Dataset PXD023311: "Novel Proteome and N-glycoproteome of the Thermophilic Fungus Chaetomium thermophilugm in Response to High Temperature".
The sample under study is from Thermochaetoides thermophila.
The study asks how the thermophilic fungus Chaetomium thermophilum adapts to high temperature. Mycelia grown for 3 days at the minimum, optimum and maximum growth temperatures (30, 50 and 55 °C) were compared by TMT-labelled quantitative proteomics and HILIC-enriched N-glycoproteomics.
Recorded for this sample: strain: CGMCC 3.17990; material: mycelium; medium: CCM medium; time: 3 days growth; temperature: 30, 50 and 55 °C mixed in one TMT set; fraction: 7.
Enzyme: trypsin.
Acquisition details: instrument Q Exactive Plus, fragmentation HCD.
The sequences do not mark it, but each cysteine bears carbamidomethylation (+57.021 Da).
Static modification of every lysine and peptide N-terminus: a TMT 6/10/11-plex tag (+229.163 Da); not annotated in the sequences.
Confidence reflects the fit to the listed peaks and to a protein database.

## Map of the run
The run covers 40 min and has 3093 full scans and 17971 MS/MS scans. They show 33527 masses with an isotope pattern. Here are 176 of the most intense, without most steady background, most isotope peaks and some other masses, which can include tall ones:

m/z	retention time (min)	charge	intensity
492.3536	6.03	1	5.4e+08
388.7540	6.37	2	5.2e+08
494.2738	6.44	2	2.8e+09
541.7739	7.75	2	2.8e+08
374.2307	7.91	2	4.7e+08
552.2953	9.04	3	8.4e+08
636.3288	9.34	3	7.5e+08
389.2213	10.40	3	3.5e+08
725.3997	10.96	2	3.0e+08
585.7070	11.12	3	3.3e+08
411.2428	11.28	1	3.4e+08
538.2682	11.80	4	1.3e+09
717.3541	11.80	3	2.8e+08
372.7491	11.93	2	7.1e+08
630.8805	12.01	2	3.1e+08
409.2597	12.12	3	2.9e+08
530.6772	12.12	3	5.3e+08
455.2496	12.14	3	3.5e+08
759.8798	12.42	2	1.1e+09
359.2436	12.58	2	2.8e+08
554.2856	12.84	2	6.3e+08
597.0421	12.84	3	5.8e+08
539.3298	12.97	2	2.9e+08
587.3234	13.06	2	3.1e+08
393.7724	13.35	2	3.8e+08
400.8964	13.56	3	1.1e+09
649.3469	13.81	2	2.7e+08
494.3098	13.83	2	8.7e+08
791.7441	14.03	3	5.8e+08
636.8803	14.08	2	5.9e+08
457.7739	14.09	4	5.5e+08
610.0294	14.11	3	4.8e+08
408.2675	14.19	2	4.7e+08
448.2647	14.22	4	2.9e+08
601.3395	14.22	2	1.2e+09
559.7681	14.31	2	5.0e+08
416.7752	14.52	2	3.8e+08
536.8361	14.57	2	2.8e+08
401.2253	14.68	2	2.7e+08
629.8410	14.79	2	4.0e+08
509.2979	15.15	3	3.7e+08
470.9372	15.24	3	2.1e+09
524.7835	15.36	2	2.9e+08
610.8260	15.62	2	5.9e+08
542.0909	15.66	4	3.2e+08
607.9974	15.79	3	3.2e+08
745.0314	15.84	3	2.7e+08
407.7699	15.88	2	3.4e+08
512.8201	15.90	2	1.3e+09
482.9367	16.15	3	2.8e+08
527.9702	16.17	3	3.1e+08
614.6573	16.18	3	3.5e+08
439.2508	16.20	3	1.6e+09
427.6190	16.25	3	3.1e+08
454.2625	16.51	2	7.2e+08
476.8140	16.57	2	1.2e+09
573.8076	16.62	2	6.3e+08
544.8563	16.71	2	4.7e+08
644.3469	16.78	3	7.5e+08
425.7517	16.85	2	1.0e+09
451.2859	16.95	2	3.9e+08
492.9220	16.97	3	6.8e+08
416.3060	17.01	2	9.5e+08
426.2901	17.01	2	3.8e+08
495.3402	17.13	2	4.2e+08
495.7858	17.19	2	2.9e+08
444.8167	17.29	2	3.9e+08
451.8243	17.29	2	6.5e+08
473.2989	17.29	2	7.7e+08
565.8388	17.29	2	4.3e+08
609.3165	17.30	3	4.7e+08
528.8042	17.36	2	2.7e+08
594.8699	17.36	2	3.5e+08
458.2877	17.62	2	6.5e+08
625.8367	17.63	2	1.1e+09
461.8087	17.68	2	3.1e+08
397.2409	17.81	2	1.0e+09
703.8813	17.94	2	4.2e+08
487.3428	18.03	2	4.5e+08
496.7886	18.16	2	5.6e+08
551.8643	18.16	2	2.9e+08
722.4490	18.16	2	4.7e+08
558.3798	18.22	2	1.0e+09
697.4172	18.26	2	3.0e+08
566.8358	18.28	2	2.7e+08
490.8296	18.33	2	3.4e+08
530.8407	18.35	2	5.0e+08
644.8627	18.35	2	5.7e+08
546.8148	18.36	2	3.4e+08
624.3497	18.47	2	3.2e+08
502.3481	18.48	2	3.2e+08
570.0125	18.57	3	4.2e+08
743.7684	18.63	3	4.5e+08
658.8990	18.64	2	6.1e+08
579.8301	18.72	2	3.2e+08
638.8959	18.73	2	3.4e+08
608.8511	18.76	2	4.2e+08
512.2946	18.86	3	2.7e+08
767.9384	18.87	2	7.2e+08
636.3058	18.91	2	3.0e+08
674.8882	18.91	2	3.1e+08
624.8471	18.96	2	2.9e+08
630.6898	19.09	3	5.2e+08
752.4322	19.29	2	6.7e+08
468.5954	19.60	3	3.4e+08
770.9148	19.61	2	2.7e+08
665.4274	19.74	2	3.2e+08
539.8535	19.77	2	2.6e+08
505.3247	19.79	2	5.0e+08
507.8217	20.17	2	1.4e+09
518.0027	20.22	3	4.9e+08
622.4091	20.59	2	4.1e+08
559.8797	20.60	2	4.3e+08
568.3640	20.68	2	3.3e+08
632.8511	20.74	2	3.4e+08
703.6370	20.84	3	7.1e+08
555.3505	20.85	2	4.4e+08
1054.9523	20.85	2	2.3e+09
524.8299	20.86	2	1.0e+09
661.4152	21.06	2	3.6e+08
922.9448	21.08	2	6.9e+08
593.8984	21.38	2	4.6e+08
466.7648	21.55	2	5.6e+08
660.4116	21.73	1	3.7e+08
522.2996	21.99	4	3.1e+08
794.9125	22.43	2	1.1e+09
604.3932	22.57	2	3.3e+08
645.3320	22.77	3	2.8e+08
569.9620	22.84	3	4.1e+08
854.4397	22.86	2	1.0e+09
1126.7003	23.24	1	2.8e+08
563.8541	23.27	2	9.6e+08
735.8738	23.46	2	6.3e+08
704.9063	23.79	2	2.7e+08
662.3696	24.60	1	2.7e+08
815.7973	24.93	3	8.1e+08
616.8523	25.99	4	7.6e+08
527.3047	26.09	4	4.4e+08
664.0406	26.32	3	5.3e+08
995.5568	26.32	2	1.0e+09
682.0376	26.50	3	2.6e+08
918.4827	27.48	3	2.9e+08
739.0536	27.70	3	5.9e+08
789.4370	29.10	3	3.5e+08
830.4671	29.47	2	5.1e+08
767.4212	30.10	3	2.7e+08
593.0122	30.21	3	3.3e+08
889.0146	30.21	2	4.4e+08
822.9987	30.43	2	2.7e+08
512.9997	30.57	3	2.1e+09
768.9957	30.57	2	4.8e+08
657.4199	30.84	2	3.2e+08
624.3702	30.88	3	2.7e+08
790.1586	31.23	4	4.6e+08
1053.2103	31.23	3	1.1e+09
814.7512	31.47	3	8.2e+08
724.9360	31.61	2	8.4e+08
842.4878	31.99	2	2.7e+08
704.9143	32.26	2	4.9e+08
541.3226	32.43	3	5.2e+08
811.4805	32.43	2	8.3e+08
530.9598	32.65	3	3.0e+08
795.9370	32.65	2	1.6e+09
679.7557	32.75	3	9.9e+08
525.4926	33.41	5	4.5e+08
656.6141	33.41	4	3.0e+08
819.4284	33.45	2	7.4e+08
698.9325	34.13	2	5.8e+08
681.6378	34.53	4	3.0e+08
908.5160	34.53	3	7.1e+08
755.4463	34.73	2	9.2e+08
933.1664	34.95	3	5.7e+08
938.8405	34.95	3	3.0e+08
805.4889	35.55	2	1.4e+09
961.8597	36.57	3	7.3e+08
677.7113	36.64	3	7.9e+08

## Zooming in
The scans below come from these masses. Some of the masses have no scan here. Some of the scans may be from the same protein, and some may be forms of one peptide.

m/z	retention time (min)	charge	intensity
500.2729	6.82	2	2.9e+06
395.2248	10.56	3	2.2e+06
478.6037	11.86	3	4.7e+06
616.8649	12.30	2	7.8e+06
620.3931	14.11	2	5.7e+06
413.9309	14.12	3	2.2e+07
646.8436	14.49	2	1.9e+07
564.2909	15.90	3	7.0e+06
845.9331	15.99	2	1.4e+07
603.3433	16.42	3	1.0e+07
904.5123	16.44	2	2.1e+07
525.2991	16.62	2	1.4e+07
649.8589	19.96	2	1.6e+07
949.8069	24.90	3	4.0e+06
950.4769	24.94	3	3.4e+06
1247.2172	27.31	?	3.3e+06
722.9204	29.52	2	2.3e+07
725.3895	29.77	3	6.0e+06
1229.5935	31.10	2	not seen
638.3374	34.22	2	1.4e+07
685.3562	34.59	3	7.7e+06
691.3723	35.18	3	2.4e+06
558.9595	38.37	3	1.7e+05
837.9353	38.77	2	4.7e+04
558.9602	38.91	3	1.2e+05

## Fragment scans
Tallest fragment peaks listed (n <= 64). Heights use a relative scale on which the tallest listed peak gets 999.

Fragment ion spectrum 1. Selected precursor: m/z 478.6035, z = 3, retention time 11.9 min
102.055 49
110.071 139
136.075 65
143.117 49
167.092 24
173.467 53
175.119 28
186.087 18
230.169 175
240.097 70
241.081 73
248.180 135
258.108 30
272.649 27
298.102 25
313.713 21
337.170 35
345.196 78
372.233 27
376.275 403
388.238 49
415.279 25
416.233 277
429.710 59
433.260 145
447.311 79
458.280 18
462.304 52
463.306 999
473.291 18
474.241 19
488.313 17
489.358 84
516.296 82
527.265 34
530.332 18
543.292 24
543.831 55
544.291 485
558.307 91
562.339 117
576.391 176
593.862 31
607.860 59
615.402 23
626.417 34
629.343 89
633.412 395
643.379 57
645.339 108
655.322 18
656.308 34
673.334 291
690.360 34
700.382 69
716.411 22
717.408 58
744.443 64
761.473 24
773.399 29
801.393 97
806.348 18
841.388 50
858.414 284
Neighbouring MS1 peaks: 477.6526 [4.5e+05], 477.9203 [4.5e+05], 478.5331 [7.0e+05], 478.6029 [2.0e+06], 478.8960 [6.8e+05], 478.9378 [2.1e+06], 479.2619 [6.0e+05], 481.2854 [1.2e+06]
Assignment: DAQEQGLSK 99%
Protein: G domain-containing protein (CTHT_0071850, G0SFR6, Chaetomium thermophilum)
Marked peaks: 102.055 imm E, 186.087 internal-QG, 230.169 whole tag, 240.097 internal-QE-H2O, 258.108 internal-QE, 345.196 b1, 372.233 y5-H2O^2, 376.275 y1, 388.238 a2, 416.233 b2, 463.306 y2, 516.296 a3, 527.265 b3-NH3, 544.291 b3, 576.391 y3, 615.402 y4-H2O, 633.412 y4, 645.339 a4, 655.322 b4-H2O, 656.308 b4-NH3, 673.334 b4, 744.443 y5-NH3, 761.473 y5, 773.399 a5, 801.393 b5, 841.388 b6-NH3, 858.414 b6

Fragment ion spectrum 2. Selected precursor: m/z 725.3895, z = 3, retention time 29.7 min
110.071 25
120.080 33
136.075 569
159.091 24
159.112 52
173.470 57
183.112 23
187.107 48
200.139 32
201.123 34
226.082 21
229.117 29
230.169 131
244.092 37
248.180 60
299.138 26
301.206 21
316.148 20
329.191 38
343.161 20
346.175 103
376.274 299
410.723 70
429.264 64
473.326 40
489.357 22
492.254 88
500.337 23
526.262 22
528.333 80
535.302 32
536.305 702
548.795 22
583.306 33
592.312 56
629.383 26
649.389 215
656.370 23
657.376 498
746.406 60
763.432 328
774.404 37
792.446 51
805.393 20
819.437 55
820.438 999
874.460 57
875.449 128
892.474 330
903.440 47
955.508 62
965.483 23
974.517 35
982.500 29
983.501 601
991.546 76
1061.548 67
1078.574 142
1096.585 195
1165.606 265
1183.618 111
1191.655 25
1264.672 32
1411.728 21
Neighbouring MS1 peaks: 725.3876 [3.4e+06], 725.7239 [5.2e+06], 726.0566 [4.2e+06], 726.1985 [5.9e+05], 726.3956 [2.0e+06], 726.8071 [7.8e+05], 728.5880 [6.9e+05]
Assignment: AQVEYYLSVENLCK 99%
Protein: HTH La-type RNA-binding domain-containing protein (CTHT_0009940, G0S0G5, Chaetomium thermophilum)
Marked peaks: 136.075 imm Y, 159.112 internal-SV-CO, 183.112 internal-LS-H2O, 187.107 internal-SV, 201.123 internal-LS, 226.082 internal-EN-H2O, 229.117 internal-VE, 230.169 whole tag, 244.092 internal-EN, 301.206 b1, 316.148 internal-SVE, 343.161 internal-VEN, 376.274 y1, 429.264 b2, 500.337 a3, 528.333 b3, 536.305 y2, 629.383 a4, 649.389 y3, 657.376 b4, 746.406 y4-NH3, 763.432 y4, 792.446 a5, 820.438 b5, 874.460 y5-H2O, 875.449 y5-NH3, 892.474 y5, 955.508 a6, 965.483 b6-H2O, 974.517 y6-NH3, 983.501 b6, 991.546 y6, 1061.548 y7-NH3, 1078.574 y7, 1096.585 b7, 1165.606 b8-H2O, 1183.618 b8, 1191.655 y8, 1264.672 b9-H2O, 1411.728 b10

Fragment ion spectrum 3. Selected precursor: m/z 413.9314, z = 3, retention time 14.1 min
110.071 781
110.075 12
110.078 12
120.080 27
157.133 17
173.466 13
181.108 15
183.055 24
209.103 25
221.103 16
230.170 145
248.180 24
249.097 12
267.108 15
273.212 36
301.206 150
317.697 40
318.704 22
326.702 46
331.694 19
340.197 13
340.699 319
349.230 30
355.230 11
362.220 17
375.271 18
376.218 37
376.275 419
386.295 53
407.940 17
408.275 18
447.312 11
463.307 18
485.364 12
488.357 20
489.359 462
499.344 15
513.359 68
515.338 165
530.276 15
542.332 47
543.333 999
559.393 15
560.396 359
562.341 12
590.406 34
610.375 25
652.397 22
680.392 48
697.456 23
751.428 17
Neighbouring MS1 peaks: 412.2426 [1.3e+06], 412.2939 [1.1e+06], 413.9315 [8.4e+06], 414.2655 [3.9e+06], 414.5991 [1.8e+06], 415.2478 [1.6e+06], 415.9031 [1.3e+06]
Assignment: ALEHALK 99%
Protein: Peroxisomal targeting signal receptor (CTHT_0008970, G0S072, Chaetomium thermophilum)
Marked peaks: 110.071 imm H, 181.108 internal-HA-CO, 209.103 internal-HA, 230.170 whole tag, 249.097 internal-EH-H2O, 267.108 internal-EH, 273.212 a1, 301.206 b1, 331.694 b4-H2O^2, 340.699 b4^2, 349.230 y4^2, 376.218 b5^2, 376.275 y1, 386.295 a2, 489.359 y2, 515.338 a3, 543.333 b3, 560.396 y3, 652.397 a4, 680.392 b4, 697.456 y4, 751.428 b5

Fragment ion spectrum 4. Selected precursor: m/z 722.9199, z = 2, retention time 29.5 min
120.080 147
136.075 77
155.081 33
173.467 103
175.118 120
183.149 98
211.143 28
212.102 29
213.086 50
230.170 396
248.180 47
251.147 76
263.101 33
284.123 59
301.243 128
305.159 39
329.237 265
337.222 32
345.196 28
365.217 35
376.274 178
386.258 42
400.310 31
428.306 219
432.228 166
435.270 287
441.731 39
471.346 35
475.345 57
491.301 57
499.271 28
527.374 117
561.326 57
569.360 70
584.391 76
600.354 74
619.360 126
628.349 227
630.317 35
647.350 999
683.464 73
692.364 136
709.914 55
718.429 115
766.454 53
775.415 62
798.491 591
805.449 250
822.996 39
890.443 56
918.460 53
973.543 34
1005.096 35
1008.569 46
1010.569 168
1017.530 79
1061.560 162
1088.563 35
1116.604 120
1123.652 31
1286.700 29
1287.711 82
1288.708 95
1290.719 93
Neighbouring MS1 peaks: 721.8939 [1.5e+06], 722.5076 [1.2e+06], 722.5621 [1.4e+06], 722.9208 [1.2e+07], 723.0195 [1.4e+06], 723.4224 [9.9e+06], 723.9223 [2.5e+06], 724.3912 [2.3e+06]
Assignment: VVVGVDPDIFR 99%
Protein: Peroxisomal targeting signal receptor (CTHT_0008970, G0S072, Chaetomium thermophilum)
Marked peaks: 120.080 imm F, 175.118 y1, 213.086 internal-DP, 230.170 whole tag, 301.243 a1, 305.159 y2-NH3, 329.237 b1, 400.310 a2, 428.306 b2, 435.270 y3, 527.374 b3, 584.391 b4, 630.317 y5-NH3, 647.350 y5, 683.464 b5, 798.491 b6, 918.460 y8, 1010.569 b8, 1017.530 y9, 1116.604 y10, 1123.652 b9

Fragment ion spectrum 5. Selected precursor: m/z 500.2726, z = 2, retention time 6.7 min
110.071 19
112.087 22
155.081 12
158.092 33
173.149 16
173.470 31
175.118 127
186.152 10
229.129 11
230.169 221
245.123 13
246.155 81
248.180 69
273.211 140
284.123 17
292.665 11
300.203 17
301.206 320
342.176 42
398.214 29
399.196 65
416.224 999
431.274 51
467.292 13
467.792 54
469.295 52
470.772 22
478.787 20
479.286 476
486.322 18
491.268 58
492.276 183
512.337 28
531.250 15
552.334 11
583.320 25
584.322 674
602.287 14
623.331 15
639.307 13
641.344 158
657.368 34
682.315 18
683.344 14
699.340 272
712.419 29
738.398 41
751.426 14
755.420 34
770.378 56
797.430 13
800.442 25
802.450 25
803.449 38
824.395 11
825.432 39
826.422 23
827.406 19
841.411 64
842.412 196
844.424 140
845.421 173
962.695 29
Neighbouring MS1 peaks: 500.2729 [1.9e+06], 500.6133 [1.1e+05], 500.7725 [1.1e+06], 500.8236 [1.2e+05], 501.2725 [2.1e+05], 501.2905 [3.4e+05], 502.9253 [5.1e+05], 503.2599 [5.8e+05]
Assignment: APADGPSR 99%
Protein: HTH La-type RNA-binding domain-containing protein (CTHT_0009940, G0S0G5, Chaetomium thermophilum)
Marked peaks: 112.087 imm R-NH3, 155.081 internal-GP, 158.092 y1-NH3, 175.118 y1, 230.169 whole tag, 245.123 y2-NH3, 273.211 a1, 284.123 internal-PAD, 301.206 b1, 342.176 y3-NH3, 398.214 y4-H2O, 399.196 y4-NH3, 416.224 y4, 469.295 b3, 491.268 precursor-H2O^2, 531.250 y5, 584.322 b4, 602.287 y6, 623.331 b5-H2O, 641.344 b5, 682.315 y7-NH3, 699.340 y7, 738.398 b6, 797.430 a7, 825.432 b7

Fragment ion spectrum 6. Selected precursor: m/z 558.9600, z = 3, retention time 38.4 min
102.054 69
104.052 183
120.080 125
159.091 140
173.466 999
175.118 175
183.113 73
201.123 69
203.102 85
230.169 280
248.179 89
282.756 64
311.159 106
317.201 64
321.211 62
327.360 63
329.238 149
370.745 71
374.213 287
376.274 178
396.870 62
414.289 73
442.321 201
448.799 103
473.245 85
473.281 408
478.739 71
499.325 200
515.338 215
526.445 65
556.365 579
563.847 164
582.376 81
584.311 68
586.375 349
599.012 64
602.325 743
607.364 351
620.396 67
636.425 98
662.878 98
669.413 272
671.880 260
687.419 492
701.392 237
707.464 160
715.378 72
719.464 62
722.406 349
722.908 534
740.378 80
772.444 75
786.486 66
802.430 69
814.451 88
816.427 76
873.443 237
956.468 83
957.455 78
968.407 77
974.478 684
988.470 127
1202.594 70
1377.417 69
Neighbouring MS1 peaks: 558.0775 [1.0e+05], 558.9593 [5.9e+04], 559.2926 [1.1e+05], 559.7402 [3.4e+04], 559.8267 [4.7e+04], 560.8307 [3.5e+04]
Assignment: VINMDGDVEVAQR 99%
Protein: Putative chaperone binding protein (CTHT_0043630, G0S8W2, Chaetomium thermophilum)
Marked peaks: 102.054 imm E, 104.052 imm M, 175.118 y1, 230.169 whole tag, 329.238 b1, 374.213 y3, 442.321 b2, 473.281 y4, 556.365 b3, 584.311 y5-H2O, 602.325 y5, 701.392 y6, 802.430 b5, 816.427 y7, 873.443 y8, 956.468 b7-H2O, 957.455 b7-NH3, 974.478 b7, 988.470 y9, 1202.594 b9
Probably mixed in: ALTATVTESETYKK (4+, m/z 558.08): 376.274 y1, 414.289 b2, 515.338 b3, 586.375 b4, 687.419 b5, 786.486 b6

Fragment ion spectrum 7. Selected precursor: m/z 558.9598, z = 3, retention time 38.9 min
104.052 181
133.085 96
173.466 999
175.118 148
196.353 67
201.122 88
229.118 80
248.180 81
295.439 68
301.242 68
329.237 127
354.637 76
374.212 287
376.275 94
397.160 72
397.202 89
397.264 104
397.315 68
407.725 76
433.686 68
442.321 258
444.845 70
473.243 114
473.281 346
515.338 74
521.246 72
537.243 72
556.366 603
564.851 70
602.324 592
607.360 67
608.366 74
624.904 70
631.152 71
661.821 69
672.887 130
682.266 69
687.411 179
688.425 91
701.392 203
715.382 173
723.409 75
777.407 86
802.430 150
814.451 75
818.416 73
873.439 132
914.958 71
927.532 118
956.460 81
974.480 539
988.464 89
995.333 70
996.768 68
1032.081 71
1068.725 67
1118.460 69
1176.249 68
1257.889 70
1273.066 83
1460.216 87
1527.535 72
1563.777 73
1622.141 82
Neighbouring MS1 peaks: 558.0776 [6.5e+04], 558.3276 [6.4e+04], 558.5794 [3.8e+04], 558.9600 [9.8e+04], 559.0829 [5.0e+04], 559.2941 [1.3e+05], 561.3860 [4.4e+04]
The same precursor as scan 6. Shared peaks include that scan's b7, y1, y3, y4, y5, y6, y8 and y9.
Assignment: VINMDGDVEVAQR 99%
Protein: Putative chaperone binding protein (CTHT_0043630, G0S8W2, Chaetomium thermophilum)
Marked peaks: 104.052 imm M, 175.118 y1, 201.122 internal-VE-CO, 229.118 internal-VE, 301.242 a1, 329.237 b1, 374.212 y3, 442.321 b2, 473.281 y4, 556.366 b3, 602.324 y5, 701.392 y6, 802.430 b5, 873.439 y8, 956.460 b7-H2O, 974.480 b7, 988.464 y9

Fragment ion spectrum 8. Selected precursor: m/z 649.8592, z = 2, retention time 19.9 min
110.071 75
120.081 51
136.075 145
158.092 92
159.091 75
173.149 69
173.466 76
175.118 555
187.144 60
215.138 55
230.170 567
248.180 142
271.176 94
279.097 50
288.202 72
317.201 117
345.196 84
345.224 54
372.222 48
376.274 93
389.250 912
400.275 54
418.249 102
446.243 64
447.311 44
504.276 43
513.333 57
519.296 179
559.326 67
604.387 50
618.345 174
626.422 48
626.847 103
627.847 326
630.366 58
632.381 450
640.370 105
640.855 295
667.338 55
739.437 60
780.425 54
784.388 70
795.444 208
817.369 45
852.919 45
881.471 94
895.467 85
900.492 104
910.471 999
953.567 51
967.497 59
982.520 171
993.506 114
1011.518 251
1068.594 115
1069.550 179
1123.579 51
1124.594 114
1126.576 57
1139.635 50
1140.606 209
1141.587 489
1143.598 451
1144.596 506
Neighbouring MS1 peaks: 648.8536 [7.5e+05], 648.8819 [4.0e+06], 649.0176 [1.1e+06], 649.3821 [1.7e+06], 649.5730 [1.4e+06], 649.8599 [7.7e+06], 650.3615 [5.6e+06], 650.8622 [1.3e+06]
Assignment: STTLYDTLR 99%
Protein: Peroxisomal targeting signal receptor (CTHT_0008970, G0S072, Chaetomium thermophilum)
Marked peaks: 136.075 imm Y, 158.092 y1-NH3, 175.118 y1, 187.144 internal-TL-CO, 215.138 internal-TL, 230.170 whole tag, 271.176 y2-NH3, 279.097 internal-YD, 288.202 y2, 317.201 b1, 372.222 y3-NH3, 389.250 y3, 418.249 b2, 504.276 y4, 519.296 b3, 604.387 a4, 632.381 b4, 640.855 precursor-H2O^2, 667.338 y5, 780.425 y6, 795.444 b5, 881.471 y7, 910.471 b6, 982.520 y8, 993.506 b7-H2O, 1011.518 b7, 1124.594 b8

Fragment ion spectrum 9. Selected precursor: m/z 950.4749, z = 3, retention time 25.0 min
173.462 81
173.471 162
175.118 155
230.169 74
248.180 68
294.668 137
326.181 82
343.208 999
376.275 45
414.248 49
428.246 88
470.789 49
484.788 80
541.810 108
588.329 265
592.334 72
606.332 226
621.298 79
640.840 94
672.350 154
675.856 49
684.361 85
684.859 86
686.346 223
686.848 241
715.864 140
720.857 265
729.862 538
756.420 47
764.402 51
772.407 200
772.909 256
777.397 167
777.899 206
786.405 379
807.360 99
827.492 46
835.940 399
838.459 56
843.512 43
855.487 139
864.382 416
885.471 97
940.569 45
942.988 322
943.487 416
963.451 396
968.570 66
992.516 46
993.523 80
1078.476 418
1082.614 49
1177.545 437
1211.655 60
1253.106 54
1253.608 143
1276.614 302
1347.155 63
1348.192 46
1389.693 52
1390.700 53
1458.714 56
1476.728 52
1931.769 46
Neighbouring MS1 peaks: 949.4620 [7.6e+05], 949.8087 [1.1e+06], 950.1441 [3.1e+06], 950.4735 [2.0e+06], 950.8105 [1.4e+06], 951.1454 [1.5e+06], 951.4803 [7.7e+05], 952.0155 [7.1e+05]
Assignment: SRDPAVLNECSIVVDVGGEYDPAR at M+2 99%
Protein: Putative GAMM1 protein (CTHT_0046200, G0S9K4, Chaetomium thermophilum)
Marked peaks: 175.118 y1, 230.169 whole tag, 294.668 b3^2, 326.181 y3-NH3, 343.208 y3, 428.246 b6^2, 484.788 b7^2, 541.810 b8^2, 588.329 b3, 606.332 b9^2, 621.298 y5, 686.346 b10^2, 686.848 b10^2+i, 720.857 b11-H2O^2, 729.862 b11^2, 756.420 b5, 777.397 b12-H2O^2, 777.899 b12-H2O^2+i, 786.405 b12^2, 807.360 y7, 827.492 a6, 835.940 b13^2, 838.459 b6-NH3, 855.487 b6, 864.382 y8, 885.471 b14^2, 940.569 a7, 942.988 b15^2, 943.487 b15^2+i, 963.451 y9, 968.570 b7, 992.516 b16^2, 1078.476 y10, 1082.614 b8, 1177.545 y11, 1211.655 b9, 1253.106 b21^2, 1253.608 b21^2+i, 1276.614 y12, 1389.693 y13, 1390.700 y13+i, 1458.714 b11, 1476.728 y14

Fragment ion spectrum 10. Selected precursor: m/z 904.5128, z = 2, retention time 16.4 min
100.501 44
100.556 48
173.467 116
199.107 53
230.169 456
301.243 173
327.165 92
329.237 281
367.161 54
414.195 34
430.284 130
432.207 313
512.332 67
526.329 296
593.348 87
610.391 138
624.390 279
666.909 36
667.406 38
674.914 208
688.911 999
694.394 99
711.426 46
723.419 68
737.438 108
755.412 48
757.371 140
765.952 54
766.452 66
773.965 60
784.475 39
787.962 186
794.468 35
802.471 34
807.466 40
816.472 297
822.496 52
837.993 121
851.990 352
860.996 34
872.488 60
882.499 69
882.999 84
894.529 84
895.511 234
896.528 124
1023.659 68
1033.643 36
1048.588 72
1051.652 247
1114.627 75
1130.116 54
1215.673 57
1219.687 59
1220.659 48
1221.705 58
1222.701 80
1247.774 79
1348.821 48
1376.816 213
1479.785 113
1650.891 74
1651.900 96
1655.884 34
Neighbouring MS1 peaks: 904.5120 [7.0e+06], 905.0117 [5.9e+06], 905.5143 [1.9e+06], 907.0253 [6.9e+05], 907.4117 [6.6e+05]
Assignment: VTYTKPVEPTGAS 99%
Protein: Vacuolar protein sorting-associated protein 29 (CTHT_0002370, G0RZB5, Chaetomium thermophilum)
Marked peaks: 199.107 internal-PT, 230.169 whole tag, 301.243 a1, 327.165 internal-PTGA, 329.237 b1, 414.195 y5-H2O, 430.284 b2, 432.207 y5, 593.348 b3, 624.390 b7^2, 688.911 b8^2, 694.394 b4, 723.419 internal-TYTK, 737.438 b9^2, 757.371 y8, 787.962 b10^2, 807.466 b11-H2O^2, 816.472 b11^2, 851.990 b12^2, 895.511 precursor-H2O^2, 1023.659 a5, 1033.643 b5-H2O, 1051.652 b5, 1114.627 y9, 1215.673 y10, 1247.774 b7, 1348.821 a8, 1376.816 b8, 1479.785 y12

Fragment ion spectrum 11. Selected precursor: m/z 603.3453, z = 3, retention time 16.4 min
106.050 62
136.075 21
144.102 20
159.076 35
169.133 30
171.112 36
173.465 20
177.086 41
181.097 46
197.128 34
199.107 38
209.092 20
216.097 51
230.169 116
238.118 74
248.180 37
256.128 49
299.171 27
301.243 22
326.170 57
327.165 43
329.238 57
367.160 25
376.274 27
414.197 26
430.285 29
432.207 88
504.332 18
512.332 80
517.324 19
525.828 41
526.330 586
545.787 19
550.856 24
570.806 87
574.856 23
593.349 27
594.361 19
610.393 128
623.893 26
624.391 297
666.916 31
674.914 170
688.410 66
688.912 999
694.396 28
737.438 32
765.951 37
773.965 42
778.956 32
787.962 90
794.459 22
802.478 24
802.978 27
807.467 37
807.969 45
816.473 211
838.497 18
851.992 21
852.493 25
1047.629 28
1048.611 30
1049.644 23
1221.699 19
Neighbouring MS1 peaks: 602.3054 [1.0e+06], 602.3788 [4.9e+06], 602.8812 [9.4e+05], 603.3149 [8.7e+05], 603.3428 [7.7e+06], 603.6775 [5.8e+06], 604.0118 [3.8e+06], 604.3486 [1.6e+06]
The same neutral mass as scan 10, in a different charge state and at about the same time. The peaks in common include scan 10's b4, b7^2, b8^2, b9^2, b10^2, b11^2, b12^2 and y5.
Assignment: VTYTKPVEPTGAS 99%
Protein: Vacuolar protein sorting-associated protein 29 (CTHT_0002370, G0RZB5, Chaetomium thermophilum)
Marked peaks: 106.050 y1, 136.075 imm Y, 159.076 y2-H2O, 169.133 internal-PV-CO, 171.112 internal-PT-CO, 177.086 y2, 181.097 internal-PT-H2O, 197.128 internal-PV, 199.107 internal-PT, 216.097 y3-H2O, 230.169 whole tag, 238.118 internal-PTG-H2O, 256.128 internal-PTG, 301.243 a1, 326.170 internal-PVE, 327.165 internal-PTGA, 329.238 b1, 414.197 y5-H2O, 430.285 b2, 432.207 y5, 517.324 b5-H2O^2, 526.330 b5^2, 574.856 b6^2, 593.349 b3, 624.391 b7^2, 688.912 b8^2, 694.396 b4, 737.438 b9^2, 778.956 b10-H2O^2, 787.962 b10^2, 807.467 b11-H2O^2, 807.969 b11-H2O^2+i, 816.473 b11^2, 851.992 b12^2, 852.493 b12^2+i

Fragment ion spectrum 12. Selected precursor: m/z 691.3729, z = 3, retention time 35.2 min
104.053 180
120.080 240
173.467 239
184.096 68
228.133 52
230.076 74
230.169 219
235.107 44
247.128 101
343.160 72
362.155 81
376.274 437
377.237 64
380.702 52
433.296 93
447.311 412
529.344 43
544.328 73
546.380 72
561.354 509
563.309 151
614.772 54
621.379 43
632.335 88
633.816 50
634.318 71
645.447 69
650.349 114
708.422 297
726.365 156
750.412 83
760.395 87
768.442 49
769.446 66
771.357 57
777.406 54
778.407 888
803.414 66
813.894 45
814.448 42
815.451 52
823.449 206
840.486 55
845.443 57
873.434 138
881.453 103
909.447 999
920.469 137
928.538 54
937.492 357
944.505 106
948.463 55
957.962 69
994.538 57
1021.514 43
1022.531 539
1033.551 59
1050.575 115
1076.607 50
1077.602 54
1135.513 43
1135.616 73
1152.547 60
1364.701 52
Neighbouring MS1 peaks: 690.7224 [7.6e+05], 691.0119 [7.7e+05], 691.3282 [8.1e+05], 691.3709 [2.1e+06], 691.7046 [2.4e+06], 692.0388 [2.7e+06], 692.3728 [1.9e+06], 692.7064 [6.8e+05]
Assignment: FWSQMLLNDFNAK 99%
Protein: HTH La-type RNA-binding domain-containing protein (CTHT_0009940, G0S0G5, Chaetomium thermophilum)
Marked peaks: 104.053 imm M, 120.080 imm F, 228.133 internal-LN, 230.076 internal-ND, 230.169 whole tag, 343.160 internal-LND, 376.274 y1, 377.237 b1, 447.311 y2, 544.328 y3-NH3, 561.354 y3, 632.335 b3-H2O, 650.349 b3, 708.422 y4, 750.412 a4, 760.395 b4-H2O, 778.407 b4, 823.449 y5, 881.453 a5, 909.447 b5, 920.469 y6-NH3, 937.492 y6, 994.538 a6, 1022.531 b6, 1033.551 y7-NH3, 1050.575 y7, 1135.616 b7

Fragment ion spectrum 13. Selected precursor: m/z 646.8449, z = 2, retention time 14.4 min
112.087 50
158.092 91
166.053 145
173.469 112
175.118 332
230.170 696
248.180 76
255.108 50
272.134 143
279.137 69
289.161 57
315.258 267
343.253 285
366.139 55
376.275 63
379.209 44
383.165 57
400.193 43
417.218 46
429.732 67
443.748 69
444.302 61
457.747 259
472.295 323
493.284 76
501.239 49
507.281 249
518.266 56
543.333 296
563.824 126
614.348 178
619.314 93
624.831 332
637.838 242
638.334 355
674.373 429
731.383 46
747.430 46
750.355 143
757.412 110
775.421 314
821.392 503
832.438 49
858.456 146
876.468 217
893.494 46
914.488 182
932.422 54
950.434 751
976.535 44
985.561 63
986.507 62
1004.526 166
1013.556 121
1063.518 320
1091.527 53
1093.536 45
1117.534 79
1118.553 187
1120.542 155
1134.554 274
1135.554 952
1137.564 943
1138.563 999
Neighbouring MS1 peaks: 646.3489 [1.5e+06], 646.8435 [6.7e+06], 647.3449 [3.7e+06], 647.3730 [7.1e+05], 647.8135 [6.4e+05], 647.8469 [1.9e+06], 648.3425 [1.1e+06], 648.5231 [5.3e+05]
Assignment: IEAMTTQNR 99%
Protein: Peroxisomal targeting signal receptor (CTHT_0008970, G0S072, Chaetomium thermophilum)
Marked peaks: 112.087 imm R-NH3, 158.092 y1-NH3, 175.118 y1, 230.170 whole tag, 272.134 y2-NH3, 289.161 y2, 315.258 a1, 343.253 b1, 400.193 y3-NH3, 417.218 y3, 444.302 a2, 472.295 b2, 501.239 y4-NH3, 518.266 y4, 543.333 b3, 619.314 y5, 637.838 precursor-H2O^2, 638.334 precursor-NH3^2, 674.373 b4, 747.430 a5, 750.355 y6, 757.412 b5-H2O, 775.421 b5, 821.392 y7, 858.456 b6-H2O, 876.468 b6, 932.422 y8-H2O, 950.434 y8, 976.535 a7, 986.507 b7-H2O, 1004.526 b7

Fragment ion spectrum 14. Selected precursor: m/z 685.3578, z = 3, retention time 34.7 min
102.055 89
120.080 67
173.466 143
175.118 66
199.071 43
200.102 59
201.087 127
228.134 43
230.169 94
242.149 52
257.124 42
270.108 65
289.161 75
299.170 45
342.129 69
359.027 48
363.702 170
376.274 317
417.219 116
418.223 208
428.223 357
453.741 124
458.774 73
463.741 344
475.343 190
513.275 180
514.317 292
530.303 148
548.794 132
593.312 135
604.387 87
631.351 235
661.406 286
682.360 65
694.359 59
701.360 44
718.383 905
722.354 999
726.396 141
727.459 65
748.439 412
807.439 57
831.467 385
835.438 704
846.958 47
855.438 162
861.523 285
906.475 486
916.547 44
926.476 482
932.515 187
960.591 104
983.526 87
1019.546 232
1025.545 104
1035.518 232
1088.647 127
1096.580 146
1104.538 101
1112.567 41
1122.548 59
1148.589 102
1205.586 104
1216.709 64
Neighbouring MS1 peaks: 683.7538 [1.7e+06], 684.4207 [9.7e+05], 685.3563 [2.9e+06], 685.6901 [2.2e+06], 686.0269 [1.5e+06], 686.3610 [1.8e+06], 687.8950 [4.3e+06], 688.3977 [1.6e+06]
Assignment: SFEELAESTLSTLQNR 99%
Protein: G domain-containing protein (CTHT_0071850, G0SFR6, Chaetomium thermophilum)
Marked peaks: 102.055 imm E, 120.080 imm F, 175.118 y1, 201.087 internal-AE, 230.169 whole tag, 242.149 internal-LQ, 289.161 y2, 417.219 y3, 513.275 y4-NH3, 530.303 y4, 593.312 b3, 631.351 y5, 694.359 a4, 701.360 y6-NH3, 718.383 y6, 722.354 b4, 807.439 a5, 831.467 y7, 835.438 b5, 906.475 b6, 932.515 y8, 1019.546 y9, 1035.518 b7, 1104.538 b8-H2O, 1122.548 b8, 1148.589 y10, 1205.586 b9-H2O

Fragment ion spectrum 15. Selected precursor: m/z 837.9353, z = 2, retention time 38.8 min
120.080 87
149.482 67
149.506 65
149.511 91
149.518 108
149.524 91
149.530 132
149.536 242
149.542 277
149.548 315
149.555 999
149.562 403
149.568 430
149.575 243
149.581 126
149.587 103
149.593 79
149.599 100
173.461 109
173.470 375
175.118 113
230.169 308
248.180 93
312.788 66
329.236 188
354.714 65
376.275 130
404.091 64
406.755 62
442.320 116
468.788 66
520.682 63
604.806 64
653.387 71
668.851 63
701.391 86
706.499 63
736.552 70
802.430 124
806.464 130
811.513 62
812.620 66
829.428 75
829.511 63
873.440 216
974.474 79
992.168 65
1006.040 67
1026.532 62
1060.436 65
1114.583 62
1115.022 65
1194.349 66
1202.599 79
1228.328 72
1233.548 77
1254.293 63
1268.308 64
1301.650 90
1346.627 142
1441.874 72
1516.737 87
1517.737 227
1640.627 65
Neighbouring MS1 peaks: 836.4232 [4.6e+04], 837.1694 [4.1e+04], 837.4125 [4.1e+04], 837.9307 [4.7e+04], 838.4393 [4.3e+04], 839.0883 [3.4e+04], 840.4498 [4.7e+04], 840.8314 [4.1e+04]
The same neutral mass as scan 7, at another charge and at about the same time. Recurring here: that scan's b1, b2, b5, b7, y1, y6 and y8.
Assignment: VINMDGDVEVAQR 99%
Protein: Putative chaperone binding protein (CTHT_0043630, G0S8W2, Chaetomium thermophilum)
Marked peaks: 175.118 y1, 230.169 whole tag, 329.236 b1, 442.320 b2, 701.391 y6, 802.430 b5, 829.428 precursor-NH3^2, 873.440 y8, 974.474 b7, 1202.599 b9, 1233.548 y11, 1301.650 b10, 1346.627 y12

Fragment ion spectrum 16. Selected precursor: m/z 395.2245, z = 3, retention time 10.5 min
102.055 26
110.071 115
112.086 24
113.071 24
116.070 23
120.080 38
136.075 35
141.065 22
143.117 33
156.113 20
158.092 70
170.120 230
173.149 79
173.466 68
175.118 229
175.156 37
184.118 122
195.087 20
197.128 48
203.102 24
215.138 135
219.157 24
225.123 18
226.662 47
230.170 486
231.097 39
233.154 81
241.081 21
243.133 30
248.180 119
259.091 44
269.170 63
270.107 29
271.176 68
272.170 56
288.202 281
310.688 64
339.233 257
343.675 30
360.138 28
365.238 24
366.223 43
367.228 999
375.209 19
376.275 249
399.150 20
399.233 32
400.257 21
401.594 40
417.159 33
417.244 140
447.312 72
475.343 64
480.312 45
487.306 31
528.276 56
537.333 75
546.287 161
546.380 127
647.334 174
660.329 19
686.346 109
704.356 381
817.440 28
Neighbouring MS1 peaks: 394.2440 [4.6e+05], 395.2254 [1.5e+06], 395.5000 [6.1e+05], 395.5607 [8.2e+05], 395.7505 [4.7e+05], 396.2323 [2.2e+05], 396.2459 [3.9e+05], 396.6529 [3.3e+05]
Assignment: HIGTEEIR 99%
Protein: Chromo domain-containing protein (CTHT_0028380, G0S7J6, Chaetomium thermophilum)
Marked peaks: 102.055 imm E, 110.071 imm H, 112.086 imm R-NH3, 158.092 y1-NH3, 175.118 y1, 184.118 b1^2, 203.102 internal-TE-CO, 215.138 internal-EI-CO, 225.123 internal-EI-H2O, 230.170 whole tag, 231.097 internal-TE, 241.081 internal-EE-H2O, 243.133 internal-EI, 259.091 internal-EE, 269.170 b3^2, 271.176 y2-NH3, 288.202 y2, 310.688 b4-H2O^2, 339.233 a1, 343.675 y6-H2O^2, 360.138 internal-TEE, 367.228 b1, 375.209 b5-H2O^2, 399.233 y3-H2O, 417.159 internal-GTEE, 417.244 y3, 480.312 b2, 528.276 y4-H2O, 537.333 b3, 546.287 y4, 647.334 y5, 686.346 y6-H2O, 704.356 y6, 817.440 y7

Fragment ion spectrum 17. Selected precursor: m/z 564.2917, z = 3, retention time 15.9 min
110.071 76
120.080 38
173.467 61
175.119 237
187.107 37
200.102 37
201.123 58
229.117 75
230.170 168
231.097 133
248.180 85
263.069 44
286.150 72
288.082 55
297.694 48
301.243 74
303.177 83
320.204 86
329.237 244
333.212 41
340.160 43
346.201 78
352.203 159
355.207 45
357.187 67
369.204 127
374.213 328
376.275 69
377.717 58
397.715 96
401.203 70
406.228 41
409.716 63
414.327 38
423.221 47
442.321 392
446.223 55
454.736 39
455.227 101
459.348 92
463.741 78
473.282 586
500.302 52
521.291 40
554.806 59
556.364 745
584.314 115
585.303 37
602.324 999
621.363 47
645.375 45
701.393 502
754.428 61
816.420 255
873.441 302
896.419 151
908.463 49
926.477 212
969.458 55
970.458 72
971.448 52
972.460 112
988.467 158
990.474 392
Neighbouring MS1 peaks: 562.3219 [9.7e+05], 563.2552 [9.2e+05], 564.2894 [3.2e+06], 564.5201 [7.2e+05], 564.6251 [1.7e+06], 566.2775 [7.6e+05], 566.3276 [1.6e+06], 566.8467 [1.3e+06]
Relative to scan 6, this peptide measures about 16.00 Da heavier. Recurring here: scan 6's y1, y3, y4, y5, y6, y7, y8 and y9. Shifted by that mass: that scan's b7 to 990.474.
Assignment: VINM(+15.99)DGDVEVAQR 99%
Protein: Putative chaperone binding protein (CTHT_0043630, G0S8W2, Chaetomium thermophilum)
Marked peaks: 175.119 y1, 200.102 internal-AQ, 201.123 internal-VE-CO, 229.117 internal-VE, 230.170 whole tag, 263.069 internal-M(+15.99)D, 286.150 y2-NH3, 288.082 internal-DGD, 301.243 a1, 303.177 y2, 329.237 b1, 357.187 y3-NH3, 374.213 y3, 414.327 a2, 442.321 b2, 473.282 y4, 556.364 b3, 584.314 y5-H2O, 585.303 y5-NH3, 602.324 y5, 701.393 y6, 754.428 b5-CH4SO, 816.420 y7, 873.441 y8, 926.477 b7-CH4SO, 970.458 y9-H2O, 971.448 y9-NH3, 972.460 b7-H2O, 988.467 y9, 990.474 b7

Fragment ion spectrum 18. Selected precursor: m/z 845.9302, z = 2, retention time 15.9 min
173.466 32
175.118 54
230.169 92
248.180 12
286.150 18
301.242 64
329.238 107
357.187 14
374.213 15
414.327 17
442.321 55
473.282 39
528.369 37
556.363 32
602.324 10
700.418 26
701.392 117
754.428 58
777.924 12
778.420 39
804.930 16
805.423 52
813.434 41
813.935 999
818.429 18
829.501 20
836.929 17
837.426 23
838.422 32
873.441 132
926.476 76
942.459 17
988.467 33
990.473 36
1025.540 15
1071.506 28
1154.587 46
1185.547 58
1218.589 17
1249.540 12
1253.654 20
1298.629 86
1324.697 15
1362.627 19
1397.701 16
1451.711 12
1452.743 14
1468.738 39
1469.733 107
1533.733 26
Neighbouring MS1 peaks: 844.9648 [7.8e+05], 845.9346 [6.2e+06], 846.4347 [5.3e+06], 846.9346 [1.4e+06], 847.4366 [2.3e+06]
The same neutral mass as scan 17, in a different charge state and at about the same time. Recurring here: that scan's b7, y1, y3, y4, y5, y6, y8 and y9.
Assignment: VINM(+15.99)DGDVEVAQR 99%
Protein: Putative chaperone binding protein (CTHT_0043630, G0S8W2, Chaetomium thermophilum)
Marked peaks: 175.118 y1, 230.169 whole tag, 286.150 y2-NH3, 301.242 a1, 329.238 b1, 357.187 y3-NH3, 374.213 y3, 414.327 a2, 442.321 b2, 473.282 y4, 528.369 a3, 556.363 b3, 602.324 y5, 701.392 y6, 754.428 b5-CH4SO, 813.935 precursor-CH4SO^2, 818.429 b5, 836.929 precursor-H2O^2, 837.426 precursor-NH3^2, 873.441 y8, 926.476 b7-CH4SO, 988.467 y9, 990.473 b7, 1025.540 b8-CH4SO, 1071.506 y10-CH4SO, 1154.587 b9-CH4SO, 1185.547 y11-CH4SO, 1218.589 b9, 1249.540 y11, 1253.654 b10-CH4SO, 1298.629 y12-CH4SO, 1324.697 b11-CH4SO, 1362.627 y12, 1452.743 b12-CH4SO

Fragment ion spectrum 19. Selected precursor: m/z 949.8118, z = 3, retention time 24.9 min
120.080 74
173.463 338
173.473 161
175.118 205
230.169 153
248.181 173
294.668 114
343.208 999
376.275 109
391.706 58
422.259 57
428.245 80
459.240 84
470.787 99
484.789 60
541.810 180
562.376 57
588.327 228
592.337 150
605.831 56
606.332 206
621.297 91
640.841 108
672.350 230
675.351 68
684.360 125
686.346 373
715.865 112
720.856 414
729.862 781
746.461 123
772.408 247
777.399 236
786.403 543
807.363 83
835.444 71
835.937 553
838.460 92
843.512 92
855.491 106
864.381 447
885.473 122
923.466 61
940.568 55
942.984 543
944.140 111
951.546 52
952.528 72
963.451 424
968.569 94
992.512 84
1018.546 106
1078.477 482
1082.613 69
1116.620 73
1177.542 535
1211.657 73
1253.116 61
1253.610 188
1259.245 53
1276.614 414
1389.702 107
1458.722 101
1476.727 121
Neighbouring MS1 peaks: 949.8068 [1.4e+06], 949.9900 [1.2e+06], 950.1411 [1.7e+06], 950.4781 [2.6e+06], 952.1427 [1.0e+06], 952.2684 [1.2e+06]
Assignment: SRDPAVLNECSIVVDVGGEYDPAR 99%
Protein: Putative GAMM1 protein (CTHT_0046200, G0S9K4, Chaetomium thermophilum)
Marked peaks: 175.118 y1, 230.169 whole tag, 294.668 b3^2, 343.208 y3, 428.245 b6^2, 484.789 b7^2, 541.810 b8^2, 588.327 b3, 606.332 b9^2, 621.297 y5, 686.346 b10^2, 720.856 b11-H2O^2, 729.862 b11^2, 777.399 b12-H2O^2, 786.403 b12^2, 807.363 y7, 835.937 b13^2, 838.460 b6-NH3, 855.491 b6, 864.381 y8, 885.473 b14^2, 942.984 b15^2, 944.140 precursor-NH3^3, 951.546 b7-NH3, 963.451 y9, 968.569 b7, 992.512 b16^2, 1078.477 y10, 1082.613 b8, 1177.542 y11, 1211.657 b9, 1253.116 b21^2, 1276.614 y12, 1389.702 y13, 1458.722 b11, 1476.727 y14

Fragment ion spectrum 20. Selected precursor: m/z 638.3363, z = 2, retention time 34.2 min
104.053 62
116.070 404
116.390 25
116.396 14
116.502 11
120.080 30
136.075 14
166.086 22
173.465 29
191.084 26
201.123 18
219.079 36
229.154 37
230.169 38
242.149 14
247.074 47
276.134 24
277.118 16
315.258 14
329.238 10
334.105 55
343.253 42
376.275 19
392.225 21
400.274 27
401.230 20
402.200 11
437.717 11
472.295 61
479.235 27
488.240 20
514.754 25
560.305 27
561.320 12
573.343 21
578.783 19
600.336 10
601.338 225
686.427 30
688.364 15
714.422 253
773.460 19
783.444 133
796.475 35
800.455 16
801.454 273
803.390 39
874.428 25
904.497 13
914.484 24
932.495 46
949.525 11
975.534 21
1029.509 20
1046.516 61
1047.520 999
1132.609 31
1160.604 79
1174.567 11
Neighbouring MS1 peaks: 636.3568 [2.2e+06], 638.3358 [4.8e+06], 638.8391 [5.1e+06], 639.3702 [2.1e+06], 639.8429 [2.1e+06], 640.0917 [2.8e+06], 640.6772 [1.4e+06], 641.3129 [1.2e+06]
Assignment: LEELSMDLP 99%
Protein: Putative GAMM1 protein (CTHT_0046200, G0S9K4, Chaetomium thermophilum)
Marked peaks: 104.053 imm M, 116.070 y1, 191.084 internal-SM-CO, 201.123 internal-LS, 219.079 internal-SM, 229.154 y2, 230.169 whole tag, 247.074 internal-MD, 315.258 a1, 334.105 internal-SMD, 343.253 b1, 472.295 b2, 573.343 a3, 601.338 b3, 686.427 a4, 714.422 b4, 773.460 a5, 783.444 b5-H2O, 801.454 b5, 904.497 a6, 914.484 b6-H2O, 932.495 b6, 1029.509 b7-H2O, 1047.520 b7, 1132.609 a8, 1160.604 b8

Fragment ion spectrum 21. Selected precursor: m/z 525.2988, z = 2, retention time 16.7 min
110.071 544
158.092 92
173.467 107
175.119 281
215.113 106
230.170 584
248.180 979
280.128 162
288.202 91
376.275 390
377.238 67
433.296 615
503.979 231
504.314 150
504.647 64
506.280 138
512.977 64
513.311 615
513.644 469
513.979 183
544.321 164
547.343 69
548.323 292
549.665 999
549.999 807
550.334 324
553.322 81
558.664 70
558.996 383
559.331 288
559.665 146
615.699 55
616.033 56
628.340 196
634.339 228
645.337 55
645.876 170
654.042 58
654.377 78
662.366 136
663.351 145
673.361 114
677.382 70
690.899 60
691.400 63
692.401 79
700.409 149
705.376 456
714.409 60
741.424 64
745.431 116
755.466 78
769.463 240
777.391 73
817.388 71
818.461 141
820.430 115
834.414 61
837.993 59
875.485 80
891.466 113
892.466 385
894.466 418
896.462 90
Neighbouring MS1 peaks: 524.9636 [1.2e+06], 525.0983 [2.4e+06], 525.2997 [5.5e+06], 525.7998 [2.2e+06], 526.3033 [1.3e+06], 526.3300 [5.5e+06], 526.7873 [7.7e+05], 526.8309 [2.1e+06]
Assignment: FEQAIGR 90%
Protein: G domain-containing protein (CTHT_0071850, G0SFR6, Chaetomium thermophilum)
Marked peaks: 158.092 y1-NH3, 175.119 y1, 215.113 y2-NH3, 230.170 whole tag, 377.238 b1, 506.280 b2, 544.321 y5, 634.339 b3, 673.361 y6, 677.382 a4, 705.376 b4, 818.461 b5, 875.485 b6

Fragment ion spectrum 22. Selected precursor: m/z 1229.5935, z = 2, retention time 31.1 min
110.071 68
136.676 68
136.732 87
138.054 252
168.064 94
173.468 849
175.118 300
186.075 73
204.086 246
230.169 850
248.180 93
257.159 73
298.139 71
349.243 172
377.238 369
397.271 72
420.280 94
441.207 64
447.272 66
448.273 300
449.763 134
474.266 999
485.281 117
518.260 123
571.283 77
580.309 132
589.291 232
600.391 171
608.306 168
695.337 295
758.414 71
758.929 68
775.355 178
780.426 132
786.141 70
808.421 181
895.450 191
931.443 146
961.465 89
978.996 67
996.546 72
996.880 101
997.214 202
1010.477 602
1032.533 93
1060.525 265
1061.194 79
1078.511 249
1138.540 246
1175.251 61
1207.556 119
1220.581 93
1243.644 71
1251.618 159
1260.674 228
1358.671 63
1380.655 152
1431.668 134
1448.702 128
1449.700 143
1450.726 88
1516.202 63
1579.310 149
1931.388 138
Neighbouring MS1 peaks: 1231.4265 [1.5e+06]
Assignment: FACSLSDQIEFGVGEDGIER 99%
Protein: HTH La-type RNA-binding domain-containing protein (CTHT_0009940, G0S0G5, Chaetomium thermophilum)
Marked peaks: 175.118 y1, 230.169 whole tag, 349.243 a1, 377.238 b1, 420.280 a2, 448.273 b2, 474.266 y4, 518.260 internal-QIEF, 571.283 y5-H2O, 580.309 a3, 589.291 y5, 608.306 b3, 695.337 b4, 775.355 y7, 780.426 a5, 808.421 b5, 895.450 b6, 931.443 y9, 1010.477 b7, 1078.511 y10, 1138.540 b8, 1207.556 y11, 1220.581 precursor-H2O^2, 1251.618 b9, 1380.655 b10, 1431.668 y13-NH3, 1448.702 y13, 1449.700 y13+i

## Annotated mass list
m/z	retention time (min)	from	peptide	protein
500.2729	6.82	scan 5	APADGPSR	HTH La-type RNA-binding domain-containing protein (G0S0G5)
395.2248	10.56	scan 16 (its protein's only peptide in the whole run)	HIGTEEIR	Chromo domain-containing protein (G0S7J6) (rests on one peptide)
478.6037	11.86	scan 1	DAQEQGLSK	G domain-containing protein (G0SFR6)
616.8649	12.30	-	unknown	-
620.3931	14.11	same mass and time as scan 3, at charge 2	ALEHALK	Peroxisomal targeting signal receptor (G0S072)
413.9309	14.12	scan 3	ALEHALK	Peroxisomal targeting signal receptor (G0S072)
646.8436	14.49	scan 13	IEAMTTQNR	Peroxisomal targeting signal receptor (G0S072)
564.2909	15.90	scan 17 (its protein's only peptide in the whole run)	VINM(+15.99)DGDVEVAQR	Putative chaperone binding protein (G0S8W2) (rests on one peptide)
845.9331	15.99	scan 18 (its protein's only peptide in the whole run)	VINM(+15.99)DGDVEVAQR	Putative chaperone binding protein (G0S8W2) (rests on one peptide)
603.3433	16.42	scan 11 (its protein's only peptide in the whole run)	VTYTKPVEPTGAS	Vacuolar protein sorting-associated protein 29 (G0RZB5) (rests on one peptide)
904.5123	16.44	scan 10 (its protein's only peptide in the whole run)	VTYTKPVEPTGAS	Vacuolar protein sorting-associated protein 29 (G0RZB5) (rests on one peptide)
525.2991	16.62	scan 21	FEQAIGR	G domain-containing protein (G0SFR6)
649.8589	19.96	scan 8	STTLYDTLR	Peroxisomal targeting signal receptor (G0S072)
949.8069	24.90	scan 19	SRDPAVLNECSIVVDVGGEYDPAR	Putative GAMM1 protein (G0S9K4)
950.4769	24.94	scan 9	SRDPAVLNECSIVVDVGGEYDPAR at M+2	Putative GAMM1 protein (G0S9K4)
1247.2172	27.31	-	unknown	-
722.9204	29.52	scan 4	VVVGVDPDIFR	Peroxisomal targeting signal receptor (G0S072)
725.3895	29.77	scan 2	AQVEYYLSVENLCK	HTH La-type RNA-binding domain-containing protein (G0S0G5)
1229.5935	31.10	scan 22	FACSLSDQIEFGVGEDGIER	HTH La-type RNA-binding domain-containing protein (G0S0G5)
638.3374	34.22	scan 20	LEELSMDLP	Putative GAMM1 protein (G0S9K4)
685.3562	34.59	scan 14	SFEELAESTLSTLQNR	G domain-containing protein (G0SFR6)
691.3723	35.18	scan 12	FWSQMLLNDFNAK	HTH La-type RNA-binding domain-containing protein (G0S0G5)
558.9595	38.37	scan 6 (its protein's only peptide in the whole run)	VINMDGDVEVAQR	Putative chaperone binding protein (G0S8W2) (rests on one peptide)
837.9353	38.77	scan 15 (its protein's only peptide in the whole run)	VINMDGDVEVAQR	Putative chaperone binding protein (G0S8W2) (rests on one peptide)
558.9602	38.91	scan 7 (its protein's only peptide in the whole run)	VINMDGDVEVAQR	Putative chaperone binding protein (G0S8W2) (rests on one peptide)

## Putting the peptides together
- Scans 1, 14 and 21: 3 peptides of G domain-containing protein (CTHT_0071850, G0SFR6, Chaetomium thermophilum). These scans cover residues 171-179, 194-200 and 226-241 of its 521 residues.
- Scans 2, 5, 12 and 22: 4 peptides of HTH La-type RNA-binding domain-containing protein (CTHT_0009940, G0S0G5, Chaetomium thermophilum). These scans cover residues 411-418, 654-667, 704-723 and 960-972 of its 1051 residues.
- Scans 3, 4, 8 and 13: 4 peptides of Peroxisomal targeting signal receptor (CTHT_0008970, G0S072, Chaetomium thermophilum). These scans cover residues 378-384, 601-618 and 633-643 of its 648 residues.
- Scans 9, 19 and 20: 2 peptides of Putative GAMM1 protein (CTHT_0046200, G0S9K4, Chaetomium thermophilum). These scans cover residues 48-71 and 353-361 of its 361 residues.